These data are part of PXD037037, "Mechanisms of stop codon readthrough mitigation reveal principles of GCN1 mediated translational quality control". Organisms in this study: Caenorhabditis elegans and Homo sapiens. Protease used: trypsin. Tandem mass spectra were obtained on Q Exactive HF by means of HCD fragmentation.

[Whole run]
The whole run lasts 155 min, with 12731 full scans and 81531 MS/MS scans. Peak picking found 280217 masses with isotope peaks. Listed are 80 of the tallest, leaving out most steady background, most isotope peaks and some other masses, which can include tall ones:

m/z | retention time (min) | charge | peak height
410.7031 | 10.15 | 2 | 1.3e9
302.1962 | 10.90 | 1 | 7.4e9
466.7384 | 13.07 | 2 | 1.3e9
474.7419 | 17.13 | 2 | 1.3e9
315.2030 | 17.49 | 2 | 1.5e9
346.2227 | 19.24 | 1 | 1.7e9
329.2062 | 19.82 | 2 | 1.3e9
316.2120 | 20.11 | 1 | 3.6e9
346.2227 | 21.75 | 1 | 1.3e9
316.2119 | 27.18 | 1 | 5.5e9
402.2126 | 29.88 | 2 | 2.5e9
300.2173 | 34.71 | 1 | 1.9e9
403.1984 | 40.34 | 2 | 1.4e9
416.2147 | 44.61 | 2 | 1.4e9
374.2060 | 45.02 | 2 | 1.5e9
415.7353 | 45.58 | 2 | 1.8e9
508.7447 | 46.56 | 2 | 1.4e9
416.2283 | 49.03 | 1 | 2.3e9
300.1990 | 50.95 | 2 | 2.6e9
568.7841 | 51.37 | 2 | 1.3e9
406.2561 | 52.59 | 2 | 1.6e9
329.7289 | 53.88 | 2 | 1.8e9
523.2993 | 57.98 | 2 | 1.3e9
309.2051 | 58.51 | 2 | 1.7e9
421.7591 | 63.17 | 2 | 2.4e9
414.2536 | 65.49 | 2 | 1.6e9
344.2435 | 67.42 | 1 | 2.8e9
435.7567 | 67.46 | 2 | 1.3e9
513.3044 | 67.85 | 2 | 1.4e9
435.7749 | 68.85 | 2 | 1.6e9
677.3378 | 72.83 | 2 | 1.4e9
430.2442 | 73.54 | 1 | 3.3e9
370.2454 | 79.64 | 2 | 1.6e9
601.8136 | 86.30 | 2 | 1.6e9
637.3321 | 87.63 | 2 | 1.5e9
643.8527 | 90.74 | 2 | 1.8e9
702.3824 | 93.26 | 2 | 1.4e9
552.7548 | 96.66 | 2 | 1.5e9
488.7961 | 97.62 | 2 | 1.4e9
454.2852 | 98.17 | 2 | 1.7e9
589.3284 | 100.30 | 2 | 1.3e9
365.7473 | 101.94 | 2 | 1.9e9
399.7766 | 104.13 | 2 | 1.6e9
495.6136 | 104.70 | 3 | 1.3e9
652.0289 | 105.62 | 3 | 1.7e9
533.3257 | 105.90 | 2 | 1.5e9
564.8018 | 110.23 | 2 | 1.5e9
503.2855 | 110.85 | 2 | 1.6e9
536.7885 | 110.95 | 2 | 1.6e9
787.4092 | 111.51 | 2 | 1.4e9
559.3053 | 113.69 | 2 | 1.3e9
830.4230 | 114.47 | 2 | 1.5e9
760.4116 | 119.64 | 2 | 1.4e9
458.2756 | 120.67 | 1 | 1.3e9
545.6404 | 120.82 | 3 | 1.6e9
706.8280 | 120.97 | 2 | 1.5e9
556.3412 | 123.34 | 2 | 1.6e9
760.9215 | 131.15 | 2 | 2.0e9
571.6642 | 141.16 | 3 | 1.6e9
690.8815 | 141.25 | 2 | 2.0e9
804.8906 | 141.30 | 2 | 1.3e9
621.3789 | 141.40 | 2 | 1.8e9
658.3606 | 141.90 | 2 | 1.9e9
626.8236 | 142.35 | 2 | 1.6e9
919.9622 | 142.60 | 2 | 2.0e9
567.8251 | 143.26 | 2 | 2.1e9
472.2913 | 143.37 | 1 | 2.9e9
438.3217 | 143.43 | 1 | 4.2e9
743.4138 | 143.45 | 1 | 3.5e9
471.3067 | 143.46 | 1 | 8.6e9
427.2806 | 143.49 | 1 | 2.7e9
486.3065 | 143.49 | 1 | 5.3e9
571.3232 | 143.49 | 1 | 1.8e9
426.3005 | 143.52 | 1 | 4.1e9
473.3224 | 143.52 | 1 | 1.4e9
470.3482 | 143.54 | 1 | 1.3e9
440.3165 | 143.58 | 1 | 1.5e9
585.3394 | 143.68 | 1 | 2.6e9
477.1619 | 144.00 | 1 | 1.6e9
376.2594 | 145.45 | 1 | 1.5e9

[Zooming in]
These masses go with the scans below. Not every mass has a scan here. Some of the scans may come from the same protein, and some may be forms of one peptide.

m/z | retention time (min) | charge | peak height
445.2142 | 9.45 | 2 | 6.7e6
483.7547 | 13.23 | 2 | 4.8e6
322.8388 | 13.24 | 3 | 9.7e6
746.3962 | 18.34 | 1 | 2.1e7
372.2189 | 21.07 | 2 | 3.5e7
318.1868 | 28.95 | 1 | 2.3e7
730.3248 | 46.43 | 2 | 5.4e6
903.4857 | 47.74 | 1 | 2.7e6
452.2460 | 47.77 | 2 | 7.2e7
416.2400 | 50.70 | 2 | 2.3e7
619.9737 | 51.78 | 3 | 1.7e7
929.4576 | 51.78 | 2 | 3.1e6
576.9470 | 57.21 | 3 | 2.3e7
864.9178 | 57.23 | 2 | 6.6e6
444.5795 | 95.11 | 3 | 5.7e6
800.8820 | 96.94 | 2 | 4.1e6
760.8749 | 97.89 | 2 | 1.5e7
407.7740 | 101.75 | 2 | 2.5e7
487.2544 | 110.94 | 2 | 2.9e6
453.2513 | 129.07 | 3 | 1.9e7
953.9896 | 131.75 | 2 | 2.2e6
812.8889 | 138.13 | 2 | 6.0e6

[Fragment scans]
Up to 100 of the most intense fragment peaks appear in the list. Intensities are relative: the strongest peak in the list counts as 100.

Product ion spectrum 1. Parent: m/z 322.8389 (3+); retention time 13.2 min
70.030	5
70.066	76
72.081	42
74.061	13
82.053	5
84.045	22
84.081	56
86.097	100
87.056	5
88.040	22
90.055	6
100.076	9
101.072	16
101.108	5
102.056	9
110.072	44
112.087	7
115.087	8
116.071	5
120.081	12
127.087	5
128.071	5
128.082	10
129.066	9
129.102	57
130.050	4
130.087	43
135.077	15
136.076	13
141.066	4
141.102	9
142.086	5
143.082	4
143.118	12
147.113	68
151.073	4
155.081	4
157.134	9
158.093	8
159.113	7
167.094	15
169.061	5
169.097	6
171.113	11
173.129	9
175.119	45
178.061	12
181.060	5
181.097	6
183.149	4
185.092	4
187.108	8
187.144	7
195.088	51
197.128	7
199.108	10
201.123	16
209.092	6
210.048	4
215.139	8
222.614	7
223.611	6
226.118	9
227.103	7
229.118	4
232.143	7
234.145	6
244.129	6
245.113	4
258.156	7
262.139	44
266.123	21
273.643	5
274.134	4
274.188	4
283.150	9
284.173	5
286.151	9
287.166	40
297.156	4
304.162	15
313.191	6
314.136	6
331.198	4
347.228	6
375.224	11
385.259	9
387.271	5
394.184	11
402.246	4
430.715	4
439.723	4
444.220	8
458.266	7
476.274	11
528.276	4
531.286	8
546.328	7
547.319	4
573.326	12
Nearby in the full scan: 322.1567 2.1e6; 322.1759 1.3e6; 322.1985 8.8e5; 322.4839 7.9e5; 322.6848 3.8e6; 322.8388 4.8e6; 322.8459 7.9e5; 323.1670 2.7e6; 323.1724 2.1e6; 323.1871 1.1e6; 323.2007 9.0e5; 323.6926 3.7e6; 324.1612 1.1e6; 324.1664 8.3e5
Top candidate: AGHQPTIDK (0.99)
Protein: Puromycin-sensitive aminopeptidase (pam-1, Q4TT88)
Annotation:
* 70.066 = P immonium
* 74.061 = y1++
* 84.045 = Q-NH3 immonium
* 84.081 = K-NH3 immonium
* 86.097 = L/I immonium
* 88.040 = D immonium
* 101.072 = a2
* 101.108 = K immonium
* 110.072 = H immonium
* 129.066 = b2
* 129.102 = y1-H2O
* 130.087 = y1-NH3
* 147.113 = y1
* 244.129 = y2-H2O
* 245.113 = y2-NH3
* 262.139 = y2
* 266.123 = b3
* 287.166 = y5++
* 375.224 = y3
* 394.184 = b4
* 439.723 = y8-NH3++
* 458.266 = y4-H2O
* 476.274 = y4
* 573.326 = y5

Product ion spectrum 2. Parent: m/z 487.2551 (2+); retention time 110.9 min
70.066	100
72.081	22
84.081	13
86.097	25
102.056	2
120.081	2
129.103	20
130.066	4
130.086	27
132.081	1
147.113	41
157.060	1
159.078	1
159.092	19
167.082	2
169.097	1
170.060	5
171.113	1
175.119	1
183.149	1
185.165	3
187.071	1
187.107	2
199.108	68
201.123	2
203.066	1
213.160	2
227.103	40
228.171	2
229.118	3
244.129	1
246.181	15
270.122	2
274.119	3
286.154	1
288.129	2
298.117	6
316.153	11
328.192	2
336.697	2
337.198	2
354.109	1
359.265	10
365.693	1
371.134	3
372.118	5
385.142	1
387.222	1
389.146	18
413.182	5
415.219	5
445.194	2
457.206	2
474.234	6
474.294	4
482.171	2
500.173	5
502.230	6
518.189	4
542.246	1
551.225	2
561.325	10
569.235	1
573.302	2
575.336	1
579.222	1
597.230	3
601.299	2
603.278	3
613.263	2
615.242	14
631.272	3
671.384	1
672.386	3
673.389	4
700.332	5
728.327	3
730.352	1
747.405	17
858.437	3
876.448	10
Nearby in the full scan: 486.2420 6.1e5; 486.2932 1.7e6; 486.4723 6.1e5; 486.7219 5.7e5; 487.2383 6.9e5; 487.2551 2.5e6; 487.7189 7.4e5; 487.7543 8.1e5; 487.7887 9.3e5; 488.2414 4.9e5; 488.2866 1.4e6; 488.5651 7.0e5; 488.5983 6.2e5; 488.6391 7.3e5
Top candidate: PEWSDLVK (0.99)
Protein: Small ribosomal subunit protein eS19 (rps-19, O18650)
Annotation:
* 70.066 = P immonium
* 72.081 = V immonium
* 84.081 = K-NH3 immonium
* 86.097 = L/I immonium
* 102.056 = E immonium
* 129.103 = y1-H2O
* 130.086 = y1-NH3
* 147.113 = y1
* 159.092 = W immonium
* 185.165 = internal-LV-CO
* 199.108 = a2
* 201.123 = internal-DL-CO
* 203.066 = internal-SD
* 213.160 = internal-LV
* 227.103 = b2
* 228.171 = y2-H2O
* 229.118 = internal-DL
* 246.181 = y2
* 274.119 = internal-WS
* 316.153 = internal-SDL
* 359.265 = y3
* 365.693 = y6-NH3++
* 371.134 = internal-WSD-H2O
* 389.146 = internal-WSD
* 413.182 = b3
* 415.219 = internal-SDLV
* 474.294 = y4
* 502.230 = internal-WSDL
* 518.189 = internal-EWSD
* 561.325 = y5
* 597.230 = b5-H2O
* 615.242 = b5
* 700.332 = a6
* 728.327 = b6
* 747.405 = y6
* 858.437 = y7-H2O
* 876.448 = y7

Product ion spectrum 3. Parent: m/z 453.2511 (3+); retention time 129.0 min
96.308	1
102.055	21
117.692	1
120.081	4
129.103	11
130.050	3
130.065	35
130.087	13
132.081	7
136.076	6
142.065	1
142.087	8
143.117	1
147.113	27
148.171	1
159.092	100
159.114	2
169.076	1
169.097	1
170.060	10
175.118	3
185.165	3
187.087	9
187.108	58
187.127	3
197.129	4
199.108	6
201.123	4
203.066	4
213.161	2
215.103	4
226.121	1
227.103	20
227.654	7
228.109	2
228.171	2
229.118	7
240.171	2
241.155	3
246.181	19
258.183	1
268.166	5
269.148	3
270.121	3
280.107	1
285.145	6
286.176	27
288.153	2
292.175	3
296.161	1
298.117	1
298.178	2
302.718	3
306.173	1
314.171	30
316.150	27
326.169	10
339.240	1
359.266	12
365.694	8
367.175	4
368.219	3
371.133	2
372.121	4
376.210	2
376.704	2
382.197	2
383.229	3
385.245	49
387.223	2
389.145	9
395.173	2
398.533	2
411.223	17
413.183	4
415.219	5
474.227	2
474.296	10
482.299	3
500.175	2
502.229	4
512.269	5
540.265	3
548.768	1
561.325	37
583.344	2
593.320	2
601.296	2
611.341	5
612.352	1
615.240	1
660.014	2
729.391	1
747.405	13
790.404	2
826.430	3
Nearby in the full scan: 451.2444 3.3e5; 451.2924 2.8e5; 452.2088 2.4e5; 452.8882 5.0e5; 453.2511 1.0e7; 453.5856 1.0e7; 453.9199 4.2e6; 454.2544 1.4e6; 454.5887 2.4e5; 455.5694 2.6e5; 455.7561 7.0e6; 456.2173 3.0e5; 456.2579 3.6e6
Relative to scan 2, this peptide measures about 384.24 Da heavier. Shared peaks include scan 2's y1, y2, y3, y4, y5 and y6. Moved by the same mass: that scan's b2 to 611.341 (b5 here).
Top candidate: VK[Carboxymethyl]VPEWSDLVK (0.70)
Protein: Small ribosomal subunit protein eS19 (rps-19, O18650), if the peptide is right
Annotation:
* 102.055 = E immonium
* 129.103 = y1-H2O
* 130.087 = y1-NH3
* 147.113 = y1
* 159.092 = W immonium
* 185.165 = internal-LV-CO
* 197.129 = internal-VP
* 199.108 = internal-PE-CO
* 201.123 = internal-DL-CO
* 203.066 = internal-SD
* 213.161 = internal-LV
* 227.103 = internal-PE
* 228.171 = y2-H2O
* 229.118 = internal-DL
* 246.181 = y2
* 258.183 = a2
* 268.166 = b2-H2O
* 269.148 = b2-NH3
* 286.176 = b2
* 306.173 = b5++
* 316.150 = internal-SDL
* 326.169 = internal-VPE
* 359.266 = y3
* 365.694 = y6-NH3++
* 368.219 = b3-NH3
* 371.133 = internal-WSD-H2O
* 383.229 = internal-K[Carboxymethyl]VP
* 385.245 = b3
* 389.145 = internal-WSD
* 395.173 = internal-PEW-H2O
* 413.183 = internal-PEW
* 415.219 = internal-SDLV
* 474.296 = y4
* 482.299 = b4
* 502.229 = internal-WSDL
* 512.269 = internal-K[Carboxymethyl]VPE
* 561.325 = y5
* 583.344 = a5
* 611.341 = b5
* 615.240 = internal-PEWSD
* 729.391 = y6-H2O
* 747.405 = y6

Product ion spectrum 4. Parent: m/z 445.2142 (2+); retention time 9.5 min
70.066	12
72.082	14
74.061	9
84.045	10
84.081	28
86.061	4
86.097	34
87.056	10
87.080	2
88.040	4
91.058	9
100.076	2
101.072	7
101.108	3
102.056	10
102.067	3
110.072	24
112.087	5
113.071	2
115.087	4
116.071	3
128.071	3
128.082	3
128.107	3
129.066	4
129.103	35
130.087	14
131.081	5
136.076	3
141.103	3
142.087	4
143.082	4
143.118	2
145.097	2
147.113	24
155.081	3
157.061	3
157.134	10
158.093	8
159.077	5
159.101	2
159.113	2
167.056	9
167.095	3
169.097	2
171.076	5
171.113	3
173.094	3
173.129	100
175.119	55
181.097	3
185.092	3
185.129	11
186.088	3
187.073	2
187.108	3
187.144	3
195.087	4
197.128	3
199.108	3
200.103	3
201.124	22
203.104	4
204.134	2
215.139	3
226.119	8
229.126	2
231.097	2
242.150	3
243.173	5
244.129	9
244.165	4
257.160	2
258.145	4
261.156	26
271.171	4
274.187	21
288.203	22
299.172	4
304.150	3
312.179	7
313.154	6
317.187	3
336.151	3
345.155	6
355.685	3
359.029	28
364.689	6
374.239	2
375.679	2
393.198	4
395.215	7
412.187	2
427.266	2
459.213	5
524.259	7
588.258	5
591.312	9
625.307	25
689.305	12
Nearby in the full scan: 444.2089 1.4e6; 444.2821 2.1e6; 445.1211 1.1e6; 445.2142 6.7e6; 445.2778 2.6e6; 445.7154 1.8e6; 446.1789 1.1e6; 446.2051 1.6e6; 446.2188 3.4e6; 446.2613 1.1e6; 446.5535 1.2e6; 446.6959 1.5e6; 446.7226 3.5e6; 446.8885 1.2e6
Top candidate: SLTEM[Oxidation]HR (0.98)
Protein: Eukaryotic translation initiation factor 3 subunit E (eif-3.E, O61820)
Annotation:
* 74.061 = T immonium
* 84.045 = E-H2O immonium
* 86.097 = L/I immonium
* 102.056 = E immonium
* 110.072 = H immonium
* 112.087 = R-NH3 immonium
* 158.093 = y1-NH3
* 173.129 = a2
* 175.119 = y1
* 201.124 = b2
* 312.179 = y2
* 336.151 = y5-H2O++
* 345.155 = y5++
* 395.215 = y3-CH4SO
* 459.213 = y3
* 524.259 = y4-CH4SO
* 588.258 = y4
* 625.307 = y5-CH4SO
* 689.305 = y5

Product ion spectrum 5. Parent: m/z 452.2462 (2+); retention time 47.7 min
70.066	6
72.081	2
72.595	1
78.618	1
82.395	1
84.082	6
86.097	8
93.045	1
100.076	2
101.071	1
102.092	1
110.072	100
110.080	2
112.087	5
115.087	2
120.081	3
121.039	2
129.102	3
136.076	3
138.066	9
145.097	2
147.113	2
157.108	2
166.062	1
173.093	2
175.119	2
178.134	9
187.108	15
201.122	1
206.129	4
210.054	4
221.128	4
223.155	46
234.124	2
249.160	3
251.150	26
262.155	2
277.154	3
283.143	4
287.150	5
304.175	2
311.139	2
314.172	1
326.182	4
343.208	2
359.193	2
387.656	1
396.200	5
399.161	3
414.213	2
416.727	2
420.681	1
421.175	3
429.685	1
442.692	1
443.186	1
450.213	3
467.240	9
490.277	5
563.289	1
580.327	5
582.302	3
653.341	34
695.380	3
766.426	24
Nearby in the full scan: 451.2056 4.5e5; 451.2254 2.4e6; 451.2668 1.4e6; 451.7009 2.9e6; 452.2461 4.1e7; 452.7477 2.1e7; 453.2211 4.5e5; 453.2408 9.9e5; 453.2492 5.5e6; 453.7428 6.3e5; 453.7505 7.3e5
Top candidate: HLYFRPA (0.98)
Protein: Small ribosomal subunit protein eS19 (rps-19, O18650)
Annotation:
* 70.066 = P immonium
* 86.097 = L/I immonium
* 110.072 = H immonium
* 112.087 = R-NH3 immonium
* 120.081 = F immonium
* 136.076 = Y immonium
* 187.108 = y2
* 223.155 = a2
* 249.160 = internal-LY-CO
* 251.150 = b2
* 277.154 = internal-LY
* 283.143 = internal-YF-CO
* 304.175 = internal-FR
* 311.139 = internal-YF
* 326.182 = y3-NH3
* 343.208 = y3
* 359.193 = b5++
* 396.200 = b3-H2O
* 414.213 = b3
* 467.240 = internal-YFR
* 490.277 = y4
* 580.327 = internal-LYFR
* 653.341 = y5
* 766.426 = y6

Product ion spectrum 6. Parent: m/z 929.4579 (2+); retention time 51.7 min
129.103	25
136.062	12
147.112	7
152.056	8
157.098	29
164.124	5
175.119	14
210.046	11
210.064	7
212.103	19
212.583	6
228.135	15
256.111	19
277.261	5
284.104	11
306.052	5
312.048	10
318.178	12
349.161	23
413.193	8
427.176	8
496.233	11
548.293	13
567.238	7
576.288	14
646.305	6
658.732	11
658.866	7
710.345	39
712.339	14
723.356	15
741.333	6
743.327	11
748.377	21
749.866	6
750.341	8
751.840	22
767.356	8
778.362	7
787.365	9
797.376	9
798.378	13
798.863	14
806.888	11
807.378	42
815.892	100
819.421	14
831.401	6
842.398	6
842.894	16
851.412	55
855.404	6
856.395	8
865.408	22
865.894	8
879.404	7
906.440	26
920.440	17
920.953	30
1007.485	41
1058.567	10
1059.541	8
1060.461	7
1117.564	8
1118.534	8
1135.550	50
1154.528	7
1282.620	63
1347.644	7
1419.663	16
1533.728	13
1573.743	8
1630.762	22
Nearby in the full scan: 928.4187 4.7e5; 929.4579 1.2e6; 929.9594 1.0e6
Top candidate: GVAPNHFQTSAGN[Deamidated]C[Carbamidomethyl]LRK (0.85)
Protein: Small ribosomal subunit protein eS19 (rps-19, O18650)
Annotation:
* 129.103 = a2
* 147.112 = y1
* 157.098 = b2
* 212.103 = internal-PN
* 228.135 = b3
* 349.161 = internal-PNH
* 413.193 = internal-HFQ
* 496.233 = internal-PNHF
* 548.293 = a6
* 576.288 = b6
* 710.345 = y12++
* 723.356 = b7
* 748.377 = y6
* 767.356 = y13++
* 778.362 = b15++
* 806.888 = y14-H2O++
* 807.378 = y14-NH3++
* 815.892 = y14++
* 819.421 = y7
* 842.398 = y15-H2O++
* 842.894 = y15-NH3++
* 851.412 = b8
* 856.395 = b16++
* 906.440 = y8
* 920.440 = precursor-H2O++
* 920.953 = precursor-NH3++
* 1007.485 = y9
* 1117.564 = y10-H2O
* 1118.534 = y10-NH3
* 1135.550 = y10
* 1282.620 = y11
* 1419.663 = y12
* 1533.728 = y13
* 1630.762 = y14

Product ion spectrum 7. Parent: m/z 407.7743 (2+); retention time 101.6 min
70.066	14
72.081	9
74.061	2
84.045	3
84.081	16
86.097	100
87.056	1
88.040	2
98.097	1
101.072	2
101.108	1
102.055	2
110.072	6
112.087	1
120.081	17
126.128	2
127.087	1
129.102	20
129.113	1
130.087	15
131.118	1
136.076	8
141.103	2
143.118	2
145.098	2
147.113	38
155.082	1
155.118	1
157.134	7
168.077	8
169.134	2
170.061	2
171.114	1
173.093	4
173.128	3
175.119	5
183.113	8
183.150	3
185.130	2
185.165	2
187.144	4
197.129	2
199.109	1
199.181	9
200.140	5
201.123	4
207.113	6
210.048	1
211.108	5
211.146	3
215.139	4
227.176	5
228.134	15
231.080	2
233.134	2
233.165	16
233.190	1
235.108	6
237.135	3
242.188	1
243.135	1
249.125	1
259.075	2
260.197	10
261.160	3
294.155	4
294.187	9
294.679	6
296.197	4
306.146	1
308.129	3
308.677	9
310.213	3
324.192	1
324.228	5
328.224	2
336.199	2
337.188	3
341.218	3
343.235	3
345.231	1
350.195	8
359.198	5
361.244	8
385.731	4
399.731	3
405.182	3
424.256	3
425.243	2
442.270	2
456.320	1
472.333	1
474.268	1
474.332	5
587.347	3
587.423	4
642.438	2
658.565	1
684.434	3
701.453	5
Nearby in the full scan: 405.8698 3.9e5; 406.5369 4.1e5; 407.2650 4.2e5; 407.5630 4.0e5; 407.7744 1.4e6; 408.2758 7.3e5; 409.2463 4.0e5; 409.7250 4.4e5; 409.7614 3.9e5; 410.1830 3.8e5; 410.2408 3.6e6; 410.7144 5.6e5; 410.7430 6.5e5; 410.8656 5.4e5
Top candidate: LNILTIK (0.90)
Protein: Puromycin-sensitive aminopeptidase (pam-1, Q4TT88) (or a close relative)
Annotation:
* 74.061 = T immonium
* 84.081 = K-NH3 immonium
* 86.097 = L/I immonium
* 87.056 = N immonium
* 101.108 = K immonium
* 129.102 = y1-H2O
* 130.087 = y1-NH3
* 147.113 = y1
* 200.140 = a2
* 211.108 = b2-NH3
* 228.134 = b2
* 242.188 = y2-H2O
* 260.197 = y2
* 310.213 = internal-ILT-H2O
* 324.192 = b3-NH3
* 328.224 = internal-ILT
* 341.218 = b3
* 343.235 = y3-H2O
* 361.244 = y3
* 456.320 = y4-H2O
* 474.332 = y4
* 684.434 = y6-NH3
* 701.453 = y6

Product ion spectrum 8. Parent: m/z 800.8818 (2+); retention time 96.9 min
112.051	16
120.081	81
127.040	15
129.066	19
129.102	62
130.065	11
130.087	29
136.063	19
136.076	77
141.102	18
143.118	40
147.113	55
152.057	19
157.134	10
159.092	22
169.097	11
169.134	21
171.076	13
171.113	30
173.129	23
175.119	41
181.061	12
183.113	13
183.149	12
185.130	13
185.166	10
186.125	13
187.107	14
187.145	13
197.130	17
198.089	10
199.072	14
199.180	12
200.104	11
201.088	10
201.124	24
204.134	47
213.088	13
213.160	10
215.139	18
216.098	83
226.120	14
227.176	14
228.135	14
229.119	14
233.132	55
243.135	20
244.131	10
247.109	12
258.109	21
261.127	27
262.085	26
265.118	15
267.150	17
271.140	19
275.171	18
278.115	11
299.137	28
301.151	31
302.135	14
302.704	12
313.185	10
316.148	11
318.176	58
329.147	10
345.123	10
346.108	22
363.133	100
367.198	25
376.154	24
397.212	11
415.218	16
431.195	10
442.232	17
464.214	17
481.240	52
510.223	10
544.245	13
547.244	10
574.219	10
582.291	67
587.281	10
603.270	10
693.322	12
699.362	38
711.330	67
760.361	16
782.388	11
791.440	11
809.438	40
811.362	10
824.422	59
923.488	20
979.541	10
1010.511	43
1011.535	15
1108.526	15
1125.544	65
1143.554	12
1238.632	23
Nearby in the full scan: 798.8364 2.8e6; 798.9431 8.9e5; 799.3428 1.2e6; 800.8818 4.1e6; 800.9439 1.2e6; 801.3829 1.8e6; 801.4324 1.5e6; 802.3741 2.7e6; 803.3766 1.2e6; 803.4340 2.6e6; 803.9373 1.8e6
Top candidate: TNM[Oxidation]IDSVIETYNGK (0.99)
Protein: Eukaryotic translation initiation factor 3 subunit E (eif-3.E, O61820)
Annotation:
* 129.102 = y1-H2O
* 130.087 = y1-NH3
* 136.076 = Y immonium
* 147.113 = y1
* 185.166 = internal-VI-CO
* 186.125 = y2-H2O
* 187.107 = y2-NH3
* 198.089 = b2-H2O
* 199.072 = b2-NH3
* 201.124 = internal-ID-CO
* 204.134 = y2
* 213.160 = internal-VI
* 215.139 = internal-IE-CO
* 216.098 = b2
* 229.119 = internal-ID
* 233.132 = internal-M[Oxidation]I-CO
* 243.135 = internal-IE
* 247.109 = internal-TY-H2O
* 261.127 = internal-M[Oxidation]I
* 262.085 = internal-NM[Oxidation]
* 265.118 = internal-TY
* 278.115 = internal-YN
* 299.137 = b3-CH4SO
* 301.151 = y3-NH3
* 302.135 = internal-DSV
* 316.148 = internal-IDS
* 318.176 = y3
* 345.123 = b3-H2O
* 346.108 = b3-NH3
* 363.133 = b3
* 376.154 = internal-M[Oxidation]ID
* 415.218 = internal-IDSV
* 464.214 = y4-NH3
* 481.240 = y4
* 574.219 = b5-NH3
* 582.291 = y5
* 711.330 = y6
* 824.422 = y7
* 923.488 = y8
* 1010.511 = y9
* 1108.526 = y10-NH3
* 1125.544 = y10
* 1238.632 = y11

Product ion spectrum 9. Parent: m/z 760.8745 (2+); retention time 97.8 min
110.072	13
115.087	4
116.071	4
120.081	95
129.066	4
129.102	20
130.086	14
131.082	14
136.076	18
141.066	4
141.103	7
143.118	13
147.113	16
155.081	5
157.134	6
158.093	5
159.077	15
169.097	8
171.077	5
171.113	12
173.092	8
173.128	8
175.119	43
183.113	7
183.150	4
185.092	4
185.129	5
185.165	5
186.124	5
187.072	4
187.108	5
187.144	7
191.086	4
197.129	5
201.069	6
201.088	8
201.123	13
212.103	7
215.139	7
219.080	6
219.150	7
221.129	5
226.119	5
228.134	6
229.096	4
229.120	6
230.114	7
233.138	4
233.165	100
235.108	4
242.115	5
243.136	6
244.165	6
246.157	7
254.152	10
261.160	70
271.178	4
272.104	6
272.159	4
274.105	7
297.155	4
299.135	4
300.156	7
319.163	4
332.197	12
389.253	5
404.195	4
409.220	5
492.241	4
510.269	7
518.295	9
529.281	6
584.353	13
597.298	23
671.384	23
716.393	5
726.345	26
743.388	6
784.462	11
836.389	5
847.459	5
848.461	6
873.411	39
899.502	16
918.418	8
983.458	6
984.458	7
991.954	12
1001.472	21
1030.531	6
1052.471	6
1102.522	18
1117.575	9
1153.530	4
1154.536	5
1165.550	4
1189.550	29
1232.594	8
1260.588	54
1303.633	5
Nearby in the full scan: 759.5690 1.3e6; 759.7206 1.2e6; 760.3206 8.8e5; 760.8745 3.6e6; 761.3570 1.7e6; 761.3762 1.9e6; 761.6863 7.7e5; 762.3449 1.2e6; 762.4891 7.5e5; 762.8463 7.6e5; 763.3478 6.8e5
Top candidate: FLASTQFESTYAR (0.99)
Protein: Puromycin-sensitive aminopeptidase (pam-1, Q4TT88)
Annotation:
* 120.081 = F immonium
* 131.082 = internal-AS-CO
* 136.076 = Y immonium
* 141.066 = internal-AS-H2O
* 157.134 = internal-LA-CO
* 158.093 = y1-NH3
* 159.077 = internal-AS
* 175.119 = y1
* 185.129 = internal-LA
* 212.103 = internal-TQ-H2O
* 230.114 = internal-TQ
* 233.165 = a2
* 235.108 = internal-YA
* 246.157 = y2
* 254.152 = internal-LAS-H2O
* 261.160 = b2
* 272.159 = internal-LAS
* 332.197 = b3
* 409.220 = y3
* 510.269 = y4
* 597.298 = y5
* 726.345 = y6
* 873.411 = y7
* 983.458 = y8-H2O
* 984.458 = y8-H2O M+1
* 1001.472 = y8
* 1102.522 = y9
* 1189.550 = y10
* 1260.588 = y11
Probably mixed in: MSADSMDISPQAIR (2+, m/z 761.35): b2 219.080, y5 584.353, y6 671.384, y8 899.502, y9 1030.531, y10 1117.575, y11 1232.594, y12 1303.633

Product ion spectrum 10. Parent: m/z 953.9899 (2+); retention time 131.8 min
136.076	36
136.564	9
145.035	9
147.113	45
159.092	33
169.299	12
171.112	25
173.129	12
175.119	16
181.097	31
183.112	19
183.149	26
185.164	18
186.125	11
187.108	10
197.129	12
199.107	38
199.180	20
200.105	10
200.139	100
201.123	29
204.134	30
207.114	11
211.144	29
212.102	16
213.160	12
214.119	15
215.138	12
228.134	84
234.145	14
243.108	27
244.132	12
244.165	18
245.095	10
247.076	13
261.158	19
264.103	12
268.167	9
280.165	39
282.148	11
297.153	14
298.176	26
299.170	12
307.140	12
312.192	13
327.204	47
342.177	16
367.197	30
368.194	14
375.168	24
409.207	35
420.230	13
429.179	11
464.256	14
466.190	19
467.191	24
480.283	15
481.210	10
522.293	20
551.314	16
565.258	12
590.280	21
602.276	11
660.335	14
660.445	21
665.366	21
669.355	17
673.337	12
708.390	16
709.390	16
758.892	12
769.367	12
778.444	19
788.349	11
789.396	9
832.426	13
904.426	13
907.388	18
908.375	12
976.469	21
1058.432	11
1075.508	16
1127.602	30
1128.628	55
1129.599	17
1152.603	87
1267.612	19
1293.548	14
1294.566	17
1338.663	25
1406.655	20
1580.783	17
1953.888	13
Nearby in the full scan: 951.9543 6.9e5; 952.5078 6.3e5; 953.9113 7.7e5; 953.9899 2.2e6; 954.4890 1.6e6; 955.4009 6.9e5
Top candidate: NLVNQADPNYLNALYGK (0.99)
Protein: Eukaryotic translation initiation factor 3 subunit E (eif-3.E, O61820)
Annotation:
* 136.076 = Y immonium
* 147.113 = y1
* 186.125 = y2-H2O
* 187.108 = y2-NH3
* 200.139 = a2
* 204.134 = y2
* 228.134 = b2
* 299.170 = internal-LNA
* 327.204 = b3
* 342.177 = internal-VNQ
* 367.197 = y3
* 375.168 = internal-PNY
* 480.283 = y4
* 551.314 = y5
* 665.366 = y6
* 778.444 = y7
* 1152.603 = y10
* 1267.612 = y11
* 1338.663 = y12
* 1580.783 = y14

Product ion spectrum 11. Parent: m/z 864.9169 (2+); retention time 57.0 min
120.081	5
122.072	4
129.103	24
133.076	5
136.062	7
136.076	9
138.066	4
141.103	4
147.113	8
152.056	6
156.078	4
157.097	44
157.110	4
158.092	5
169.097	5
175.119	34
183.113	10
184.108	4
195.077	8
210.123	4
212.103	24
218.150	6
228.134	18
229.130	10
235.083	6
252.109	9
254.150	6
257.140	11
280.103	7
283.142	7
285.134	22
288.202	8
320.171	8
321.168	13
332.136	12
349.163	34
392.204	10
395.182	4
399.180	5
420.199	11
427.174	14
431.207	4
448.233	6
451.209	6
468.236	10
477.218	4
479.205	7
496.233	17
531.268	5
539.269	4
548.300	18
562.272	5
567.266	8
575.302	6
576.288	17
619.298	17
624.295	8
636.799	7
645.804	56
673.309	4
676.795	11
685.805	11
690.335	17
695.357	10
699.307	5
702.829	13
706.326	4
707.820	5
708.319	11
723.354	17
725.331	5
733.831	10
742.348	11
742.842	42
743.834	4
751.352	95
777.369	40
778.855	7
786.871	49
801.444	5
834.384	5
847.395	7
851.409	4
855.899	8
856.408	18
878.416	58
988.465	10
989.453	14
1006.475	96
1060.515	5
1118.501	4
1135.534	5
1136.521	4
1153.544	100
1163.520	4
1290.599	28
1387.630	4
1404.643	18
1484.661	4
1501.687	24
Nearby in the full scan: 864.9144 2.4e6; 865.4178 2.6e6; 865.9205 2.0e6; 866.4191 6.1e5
Compared with scan 6, the neutral mass is about 129.08 Da lighter. Shared peaks include that scan's b2, b3, b6, b7 and b8. Shifted by that mass: that scan's y6 to 619.298 (y5 here), y7 to 690.335 (y6 here), y8 to 777.369 (y7 here), y9 to 878.416 (y8 here), y10 to 1006.475 (y9 here).
Top candidate: GVAPNHFQTSAGNC[Carbamidomethyl]LR (0.99)
Protein: Small ribosomal subunit protein eS19 (rps-19, O18650)
Annotation:
* 120.081 = F immonium
* 129.103 = a2
* 141.103 = internal-AP-CO
* 157.097 = b2
* 157.110 = y1-H2O
* 158.092 = y1-NH3
* 169.097 = internal-AP
* 175.119 = y1
* 184.108 = internal-PN-CO
* 210.123 = b3-H2O
* 212.103 = internal-PN
* 228.134 = b3
* 252.109 = internal-NH
* 257.140 = internal-HF-CO
* 283.142 = internal-APN
* 285.134 = internal-HF
* 288.202 = y2
* 349.163 = internal-PNH
* 399.180 = internal-NHF
* 420.199 = internal-APNH
* 431.207 = y3-NH3
* 448.233 = y3
* 496.233 = internal-PNHF
* 562.272 = y4
* 576.288 = b6
* 619.298 = y5
* 636.799 = y11-H2O++
* 645.804 = y11++
* 673.309 = y6-NH3
* 690.335 = y6
* 702.829 = y12++
* 706.326 = b7-NH3
* 723.354 = b7
* 742.348 = y13-H2O++
* 742.842 = y13-NH3++
* 751.352 = y13++
* 777.369 = y7
* 786.871 = y14++
* 834.384 = b8-NH3
* 851.409 = b8
* 856.408 = precursor-NH3++
* 878.416 = y8
* 988.465 = y9-H2O
* 989.453 = y9-NH3
* 1006.475 = y9
* 1135.534 = y10-H2O
* 1136.521 = y10-NH3
* 1153.544 = y10
* 1290.599 = y11
* 1404.643 = y12
* 1484.661 = y13-NH3
* 1501.687 = y13

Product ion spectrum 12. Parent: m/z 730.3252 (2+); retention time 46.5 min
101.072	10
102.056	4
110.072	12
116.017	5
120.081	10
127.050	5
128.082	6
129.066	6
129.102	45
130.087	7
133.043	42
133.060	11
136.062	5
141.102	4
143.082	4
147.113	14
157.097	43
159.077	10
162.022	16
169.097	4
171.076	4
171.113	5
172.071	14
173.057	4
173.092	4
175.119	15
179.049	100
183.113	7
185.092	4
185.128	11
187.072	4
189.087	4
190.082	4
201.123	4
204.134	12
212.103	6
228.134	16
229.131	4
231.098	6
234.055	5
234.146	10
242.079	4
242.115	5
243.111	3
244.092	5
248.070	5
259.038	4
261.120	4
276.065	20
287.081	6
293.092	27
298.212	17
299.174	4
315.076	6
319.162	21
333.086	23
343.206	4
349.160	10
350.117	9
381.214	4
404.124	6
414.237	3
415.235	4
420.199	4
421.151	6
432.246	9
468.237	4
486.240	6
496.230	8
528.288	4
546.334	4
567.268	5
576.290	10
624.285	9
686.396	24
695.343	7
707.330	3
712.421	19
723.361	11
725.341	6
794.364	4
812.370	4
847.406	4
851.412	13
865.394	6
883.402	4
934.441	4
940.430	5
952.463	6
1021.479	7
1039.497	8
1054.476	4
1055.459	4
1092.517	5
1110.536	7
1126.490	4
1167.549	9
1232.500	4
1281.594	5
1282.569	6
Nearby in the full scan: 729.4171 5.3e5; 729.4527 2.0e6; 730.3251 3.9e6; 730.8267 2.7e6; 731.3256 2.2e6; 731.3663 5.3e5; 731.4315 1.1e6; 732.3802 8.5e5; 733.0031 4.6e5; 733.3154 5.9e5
Relative to scan 11, the neutral mass is about 269.18 Da lighter. Shared peaks include scan 11's b2, b3, b6, b7 and b8. Moved by the same mass: scan 11's y3 to 179.049 (y1 here), y4 to 293.092 (y2 here), y5 to 350.117 (y3 here), y6 to 421.151 (y4 here), y13 to 1232.500 (y11 here).
Top candidate: GVAPNHFQTSAGNC[Carbamidomethyl] (0.99)
Protein: Small ribosomal subunit protein eS19 (rps-19, O18650)
Annotation:
* 101.072 = Q immonium
* 110.072 = H immonium
* 120.081 = F immonium
* 129.066 = internal-AG
* 129.102 = a2
* 133.043 = C(cam) immonium
* 141.102 = internal-AP-CO
* 157.097 = b2
* 159.077 = internal-SA
* 169.097 = internal-AP
* 171.076 = internal-TS-H2O
* 171.113 = internal-VA
* 172.071 = internal-GN
* 179.049 = y1
* 189.087 = internal-TS
* 212.103 = internal-PN
* 228.134 = b3
* 243.111 = internal-AGN
* 276.065 = y2-NH3
* 293.092 = y2
* 333.086 = y3-NH3
* 349.160 = internal-PNH
* 350.117 = y3
* 404.124 = y4-NH3
* 420.199 = internal-APNH
* 421.151 = y4
* 496.230 = internal-PNHF
* 576.290 = b6
* 624.285 = internal-PNHFQ
* 723.361 = b7
* 725.341 = internal-PNHFQT
* 851.412 = b8
* 952.463 = b9
* 1021.479 = b10-H2O
* 1039.497 = b10
* 1092.517 = b11-H2O
* 1110.536 = b11
* 1167.549 = b12
* 1232.500 = y11
* 1281.594 = b13

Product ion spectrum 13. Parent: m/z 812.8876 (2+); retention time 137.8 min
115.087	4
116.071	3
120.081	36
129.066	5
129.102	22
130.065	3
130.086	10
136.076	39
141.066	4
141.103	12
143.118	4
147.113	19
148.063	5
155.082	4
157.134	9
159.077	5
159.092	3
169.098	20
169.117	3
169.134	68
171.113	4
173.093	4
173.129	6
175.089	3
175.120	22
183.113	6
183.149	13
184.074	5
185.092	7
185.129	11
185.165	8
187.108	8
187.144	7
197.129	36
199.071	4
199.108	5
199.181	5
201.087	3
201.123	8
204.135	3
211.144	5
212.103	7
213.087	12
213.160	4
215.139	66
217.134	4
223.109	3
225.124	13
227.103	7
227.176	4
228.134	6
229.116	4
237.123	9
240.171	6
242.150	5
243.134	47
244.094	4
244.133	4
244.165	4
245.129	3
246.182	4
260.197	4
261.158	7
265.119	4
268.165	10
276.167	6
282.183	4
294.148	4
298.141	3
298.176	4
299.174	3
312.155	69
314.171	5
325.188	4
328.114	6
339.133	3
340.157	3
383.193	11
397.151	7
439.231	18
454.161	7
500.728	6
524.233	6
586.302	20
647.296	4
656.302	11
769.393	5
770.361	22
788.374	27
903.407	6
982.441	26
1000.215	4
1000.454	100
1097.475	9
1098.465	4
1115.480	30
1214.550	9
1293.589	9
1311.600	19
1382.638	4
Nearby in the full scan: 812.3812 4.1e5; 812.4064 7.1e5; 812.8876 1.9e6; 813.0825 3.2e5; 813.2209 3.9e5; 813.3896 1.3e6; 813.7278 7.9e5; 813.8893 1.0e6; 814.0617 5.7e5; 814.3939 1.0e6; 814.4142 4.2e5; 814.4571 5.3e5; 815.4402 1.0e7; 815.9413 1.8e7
Top candidate: ELAPVDPDW[Oxidation]FYTR (0.90)
Protein: Small ribosomal subunit protein eS19 (rps-19, O18650)
Annotation:
* 120.081 = F immonium
* 136.076 = Y immonium
* 141.103 = internal-AP-CO
* 157.134 = internal-LA-CO
* 159.092 = W immonium
* 169.098 = internal-AP
* 169.134 = internal-PV-CO
* 175.120 = y1
* 185.092 = internal-DP-CO
* 185.129 = internal-LA
* 197.129 = internal-PV
* 213.087 = internal-DP
* 215.139 = a2
* 225.124 = b2-H2O
* 237.123 = internal-YT-CO
* 243.134 = b2
* 265.119 = internal-YT
* 268.165 = internal-APV
* 276.167 = y2
* 282.183 = internal-LAP
* 312.155 = internal-PVD
* 314.171 = b3
* 328.114 = internal-DPD
* 383.193 = internal-APVD
* 439.231 = y3
* 500.728 = y7++
* 524.233 = internal-PVDPD
* 586.302 = y4
* 647.296 = y10-H2O++
* 656.302 = y10++
* 770.361 = y5-H2O
* 788.374 = y5
* 903.407 = y6
* 982.441 = y7-H2O
* 1000.454 = y7
* 1097.475 = y8-H2O
* 1115.480 = y8
* 1214.550 = y9
* 1293.589 = y10-H2O
* 1311.600 = y10
* 1382.638 = y11

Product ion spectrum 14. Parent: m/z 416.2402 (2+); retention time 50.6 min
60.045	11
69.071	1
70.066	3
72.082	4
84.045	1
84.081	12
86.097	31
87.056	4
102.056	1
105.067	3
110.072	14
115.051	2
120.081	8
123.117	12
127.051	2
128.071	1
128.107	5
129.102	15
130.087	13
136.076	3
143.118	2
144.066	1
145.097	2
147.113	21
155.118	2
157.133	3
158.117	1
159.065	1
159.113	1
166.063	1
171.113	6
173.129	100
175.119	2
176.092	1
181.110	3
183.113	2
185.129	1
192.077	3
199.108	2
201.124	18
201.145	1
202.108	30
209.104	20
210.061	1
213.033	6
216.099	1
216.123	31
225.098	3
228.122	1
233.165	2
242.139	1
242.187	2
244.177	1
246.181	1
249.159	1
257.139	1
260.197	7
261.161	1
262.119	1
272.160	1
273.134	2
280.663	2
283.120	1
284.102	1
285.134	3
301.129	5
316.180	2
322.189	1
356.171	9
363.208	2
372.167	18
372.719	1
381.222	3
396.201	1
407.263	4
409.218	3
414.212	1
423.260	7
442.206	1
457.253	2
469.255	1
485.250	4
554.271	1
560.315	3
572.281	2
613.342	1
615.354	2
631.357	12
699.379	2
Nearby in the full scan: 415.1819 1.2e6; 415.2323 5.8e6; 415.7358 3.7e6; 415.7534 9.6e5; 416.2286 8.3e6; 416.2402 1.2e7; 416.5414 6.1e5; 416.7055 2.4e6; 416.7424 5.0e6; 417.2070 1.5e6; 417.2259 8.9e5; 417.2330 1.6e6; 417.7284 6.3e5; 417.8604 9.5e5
Top candidate: SIAH[Oxidation]FLK (0.40)
Protein: Small ribosomal subunit protein eS19 (rps-19, O18650), if the peptide is right
Annotation:
* 60.045 = a1
* 84.081 = K-NH3 immonium
* 86.097 = L/I immonium
* 110.072 = H immonium
* 120.081 = F immonium
* 129.102 = y1-H2O
* 130.087 = y1-NH3
* 147.113 = y1
* 157.133 = internal-IA-CO
* 173.129 = a2
* 183.113 = b2-H2O
* 185.129 = internal-IA
* 201.124 = b2
* 225.098 = internal-AH[Oxidation]
* 233.165 = internal-FL-CO
* 242.187 = y2-H2O
* 260.197 = y2
* 261.161 = internal-FL
* 272.160 = b3
* 273.134 = internal-H[Oxidation]F-CO
* 280.663 = y4++
* 301.129 = internal-H[Oxidation]F
* 316.180 = y5++
* 372.167 = internal-AH[Oxidation]F
* 372.719 = y6++
* 407.263 = y3
* 414.212 = internal-H[Oxidation]FL
* 485.250 = internal-IAH[Oxidation]F
* 554.271 = b5-H2O
* 560.315 = y4
* 572.281 = b5
* 631.357 = y5

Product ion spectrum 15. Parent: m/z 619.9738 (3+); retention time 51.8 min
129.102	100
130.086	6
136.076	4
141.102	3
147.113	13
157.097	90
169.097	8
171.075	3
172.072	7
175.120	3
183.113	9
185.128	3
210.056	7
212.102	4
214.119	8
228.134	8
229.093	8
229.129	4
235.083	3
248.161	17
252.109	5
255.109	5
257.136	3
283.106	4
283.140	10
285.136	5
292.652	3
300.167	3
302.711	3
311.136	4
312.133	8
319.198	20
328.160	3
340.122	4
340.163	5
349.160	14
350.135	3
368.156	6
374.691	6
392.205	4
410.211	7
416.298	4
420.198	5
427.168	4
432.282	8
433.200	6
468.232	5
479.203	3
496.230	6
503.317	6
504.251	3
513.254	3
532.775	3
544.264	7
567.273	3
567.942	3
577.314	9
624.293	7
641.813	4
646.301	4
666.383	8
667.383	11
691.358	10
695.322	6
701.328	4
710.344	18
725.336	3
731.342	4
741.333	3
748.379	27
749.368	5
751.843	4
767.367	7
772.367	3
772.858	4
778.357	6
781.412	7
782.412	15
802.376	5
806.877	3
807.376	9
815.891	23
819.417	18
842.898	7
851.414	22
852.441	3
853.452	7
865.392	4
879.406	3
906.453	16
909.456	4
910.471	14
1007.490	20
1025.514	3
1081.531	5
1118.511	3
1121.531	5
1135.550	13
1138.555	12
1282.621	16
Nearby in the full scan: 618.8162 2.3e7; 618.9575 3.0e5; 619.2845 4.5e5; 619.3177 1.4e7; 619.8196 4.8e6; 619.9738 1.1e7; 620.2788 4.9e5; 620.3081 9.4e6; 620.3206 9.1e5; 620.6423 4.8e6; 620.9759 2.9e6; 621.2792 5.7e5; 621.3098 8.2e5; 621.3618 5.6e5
The same neutral mass as scan 6, at another charge and at about the same time. Recurring here: that scan's y7, y8, y9, y10, y11, y12++, y13++ and y14++.
Top candidate: GVAPNHFQTSAGN[Deamidated]C[Carbamidomethyl]LRK (0.75)
Protein: Small ribosomal subunit protein eS19 (rps-19, O18650), if the peptide is right
Annotation:
* 129.102 = a2
* 130.086 = y1-NH3
* 141.102 = internal-AP-CO
* 147.113 = y1
* 157.097 = b2
* 169.097 = internal-AP
* 212.102 = internal-PN
* 228.134 = b3
* 252.109 = internal-NH
* 283.140 = internal-APN
* 285.136 = internal-HF
* 349.160 = internal-PNH
* 374.691 = y6++
* 410.211 = y7++
* 416.298 = y3
* 420.198 = internal-APNH
* 496.230 = internal-PNHF
* 504.251 = y9++
* 544.264 = y14+++
* 567.942 = y15+++
* 624.293 = internal-PNHFQ
* 641.813 = y11++
* 691.358 = y5
* 701.328 = y12-H2O++
* 710.344 = y12++
* 725.336 = internal-PNHFQT
* 731.342 = y6-NH3
* 748.379 = y6
* 767.367 = y13++
* 778.357 = b15++
* 806.877 = y14-H2O++
* 807.376 = y14-NH3++
* 815.891 = y14++
* 819.417 = y7
* 842.898 = y15-NH3++
* 851.414 = b8
* 906.453 = y8
* 1007.490 = y9
* 1118.511 = y10-NH3
* 1135.550 = y10
* 1282.621 = y11

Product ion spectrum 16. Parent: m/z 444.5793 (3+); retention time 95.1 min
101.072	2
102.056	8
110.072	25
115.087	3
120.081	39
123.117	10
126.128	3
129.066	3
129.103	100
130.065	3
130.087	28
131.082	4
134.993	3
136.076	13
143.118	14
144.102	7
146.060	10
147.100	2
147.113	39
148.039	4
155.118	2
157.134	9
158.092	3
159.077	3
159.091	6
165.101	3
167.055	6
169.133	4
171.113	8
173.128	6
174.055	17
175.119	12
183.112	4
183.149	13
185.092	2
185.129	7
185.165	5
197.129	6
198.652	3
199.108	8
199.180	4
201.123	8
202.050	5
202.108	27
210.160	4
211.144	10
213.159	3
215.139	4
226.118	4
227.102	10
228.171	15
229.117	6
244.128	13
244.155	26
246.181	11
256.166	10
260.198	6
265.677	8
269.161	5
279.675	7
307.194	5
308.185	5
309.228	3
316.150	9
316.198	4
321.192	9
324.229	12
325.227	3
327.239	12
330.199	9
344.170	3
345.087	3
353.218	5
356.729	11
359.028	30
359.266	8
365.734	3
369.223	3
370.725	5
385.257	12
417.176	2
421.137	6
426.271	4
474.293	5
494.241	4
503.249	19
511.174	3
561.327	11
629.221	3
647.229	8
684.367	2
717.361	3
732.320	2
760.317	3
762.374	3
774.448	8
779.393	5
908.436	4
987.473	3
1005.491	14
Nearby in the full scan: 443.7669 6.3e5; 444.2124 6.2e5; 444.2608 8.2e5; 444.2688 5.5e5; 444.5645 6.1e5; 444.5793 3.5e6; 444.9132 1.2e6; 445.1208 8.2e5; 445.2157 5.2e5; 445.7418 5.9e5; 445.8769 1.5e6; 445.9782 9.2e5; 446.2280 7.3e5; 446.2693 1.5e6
Against scan 2, this peptide measures about 358.22 Da heavier. Recurring here: scan 2's y1, y2, y3, y4 and y5.
Top candidate: VKVPEW[Dioxidation]SDLVK (0.90)
Protein: Small ribosomal subunit protein eS19 (rps-19, O18650)
Annotation:
* 102.056 = E immonium
* 129.103 = y1-H2O
* 130.087 = y1-NH3
* 147.113 = y1
* 155.118 = b3-H2O++
* 159.091 = W immonium
* 210.160 = b2-H2O
* 211.144 = b2-NH3
* 228.171 = b2
* 246.181 = y2
* 309.228 = b3-H2O
* 316.150 = internal-SDL
* 327.239 = b3
* 359.266 = y3
* 421.137 = internal-W[Dioxidation]SD
* 474.293 = y4
* 494.241 = y8-H2O++
* 503.249 = y8++
* 561.327 = y5
* 647.229 = internal-PEW[Dioxidation]SD
* 760.317 = internal-PEW[Dioxidation]SDL
* 762.374 = y6-NH3
* 779.393 = y6
* 908.436 = y7
* 987.473 = y8-H2O
* 1005.491 = y8

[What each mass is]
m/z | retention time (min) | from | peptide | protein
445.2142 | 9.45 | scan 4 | SLTEM[Oxidation]HR | eif-3.E
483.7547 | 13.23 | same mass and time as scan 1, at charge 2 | AGHQPTIDK | pam-1
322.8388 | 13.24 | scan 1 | AGHQPTIDK | pam-1
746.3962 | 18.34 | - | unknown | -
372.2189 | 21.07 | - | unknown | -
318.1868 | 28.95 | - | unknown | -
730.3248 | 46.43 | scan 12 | GVAPNHFQTSAGNC[Carbamidomethyl] | rps-19
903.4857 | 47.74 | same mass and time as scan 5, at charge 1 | HLYFRPA | rps-19
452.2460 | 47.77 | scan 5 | HLYFRPA | rps-19
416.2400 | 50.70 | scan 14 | SIAH[Oxidation]FLK (only a guess) | rps-19, if the peptide is right
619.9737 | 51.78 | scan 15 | GVAPNHFQTSAGN[Deamidated]C[Carbamidomethyl]LRK (uncertain) | rps-19, if the peptide is right
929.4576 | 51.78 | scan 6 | GVAPNHFQTSAGN[Deamidated]C[Carbamidomethyl]LRK | rps-19
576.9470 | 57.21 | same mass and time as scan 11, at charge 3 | GVAPNHFQTSAGNC[Carbamidomethyl]LR | rps-19
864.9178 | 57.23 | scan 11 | GVAPNHFQTSAGNC[Carbamidomethyl]LR | rps-19
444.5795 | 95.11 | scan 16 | VKVPEW[Dioxidation]SDLVK | rps-19
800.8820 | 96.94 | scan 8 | TNM[Oxidation]IDSVIETYNGK | eif-3.E
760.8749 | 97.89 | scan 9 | FLASTQFESTYAR | pam-1
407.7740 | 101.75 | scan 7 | LNILTIK | pam-1 (or a close relative)
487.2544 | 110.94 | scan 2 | PEWSDLVK | rps-19
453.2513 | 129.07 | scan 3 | VK[Carboxymethyl]VPEWSDLVK (uncertain) | rps-19, if the peptide is right
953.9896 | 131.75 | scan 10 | NLVNQADPNYLNALYGK | eif-3.E
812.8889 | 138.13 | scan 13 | ELAPVDPDW[Oxidation]FYTR | rps-19

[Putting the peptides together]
- Scans 1, 7 and 9: 3 peptides of Puromycin-sensitive aminopeptidase (pam-1, Q4TT88). These scans cover residues 152-158, 199-211 and 742-750 of its 948 residues. 1 of the peptides could also come from a close relative.
- Scans 2, 5, 6, 11, 12, 13 and 16: 7 peptides of Small ribosomal subunit protein eS19 (rps-19, O18650). These scans cover residues 29-39, 45-57, 64-70 and 86-102 of its 146 residues. Scans 3, 14 and 15 may belong here too.
- Scans 4, 8 and 10: 3 peptides of Eukaryotic translation initiation factor 3 subunit E (eif-3.E, O61820). These scans cover residues 36-42, 48-61 and 156-172 of its 432 residues.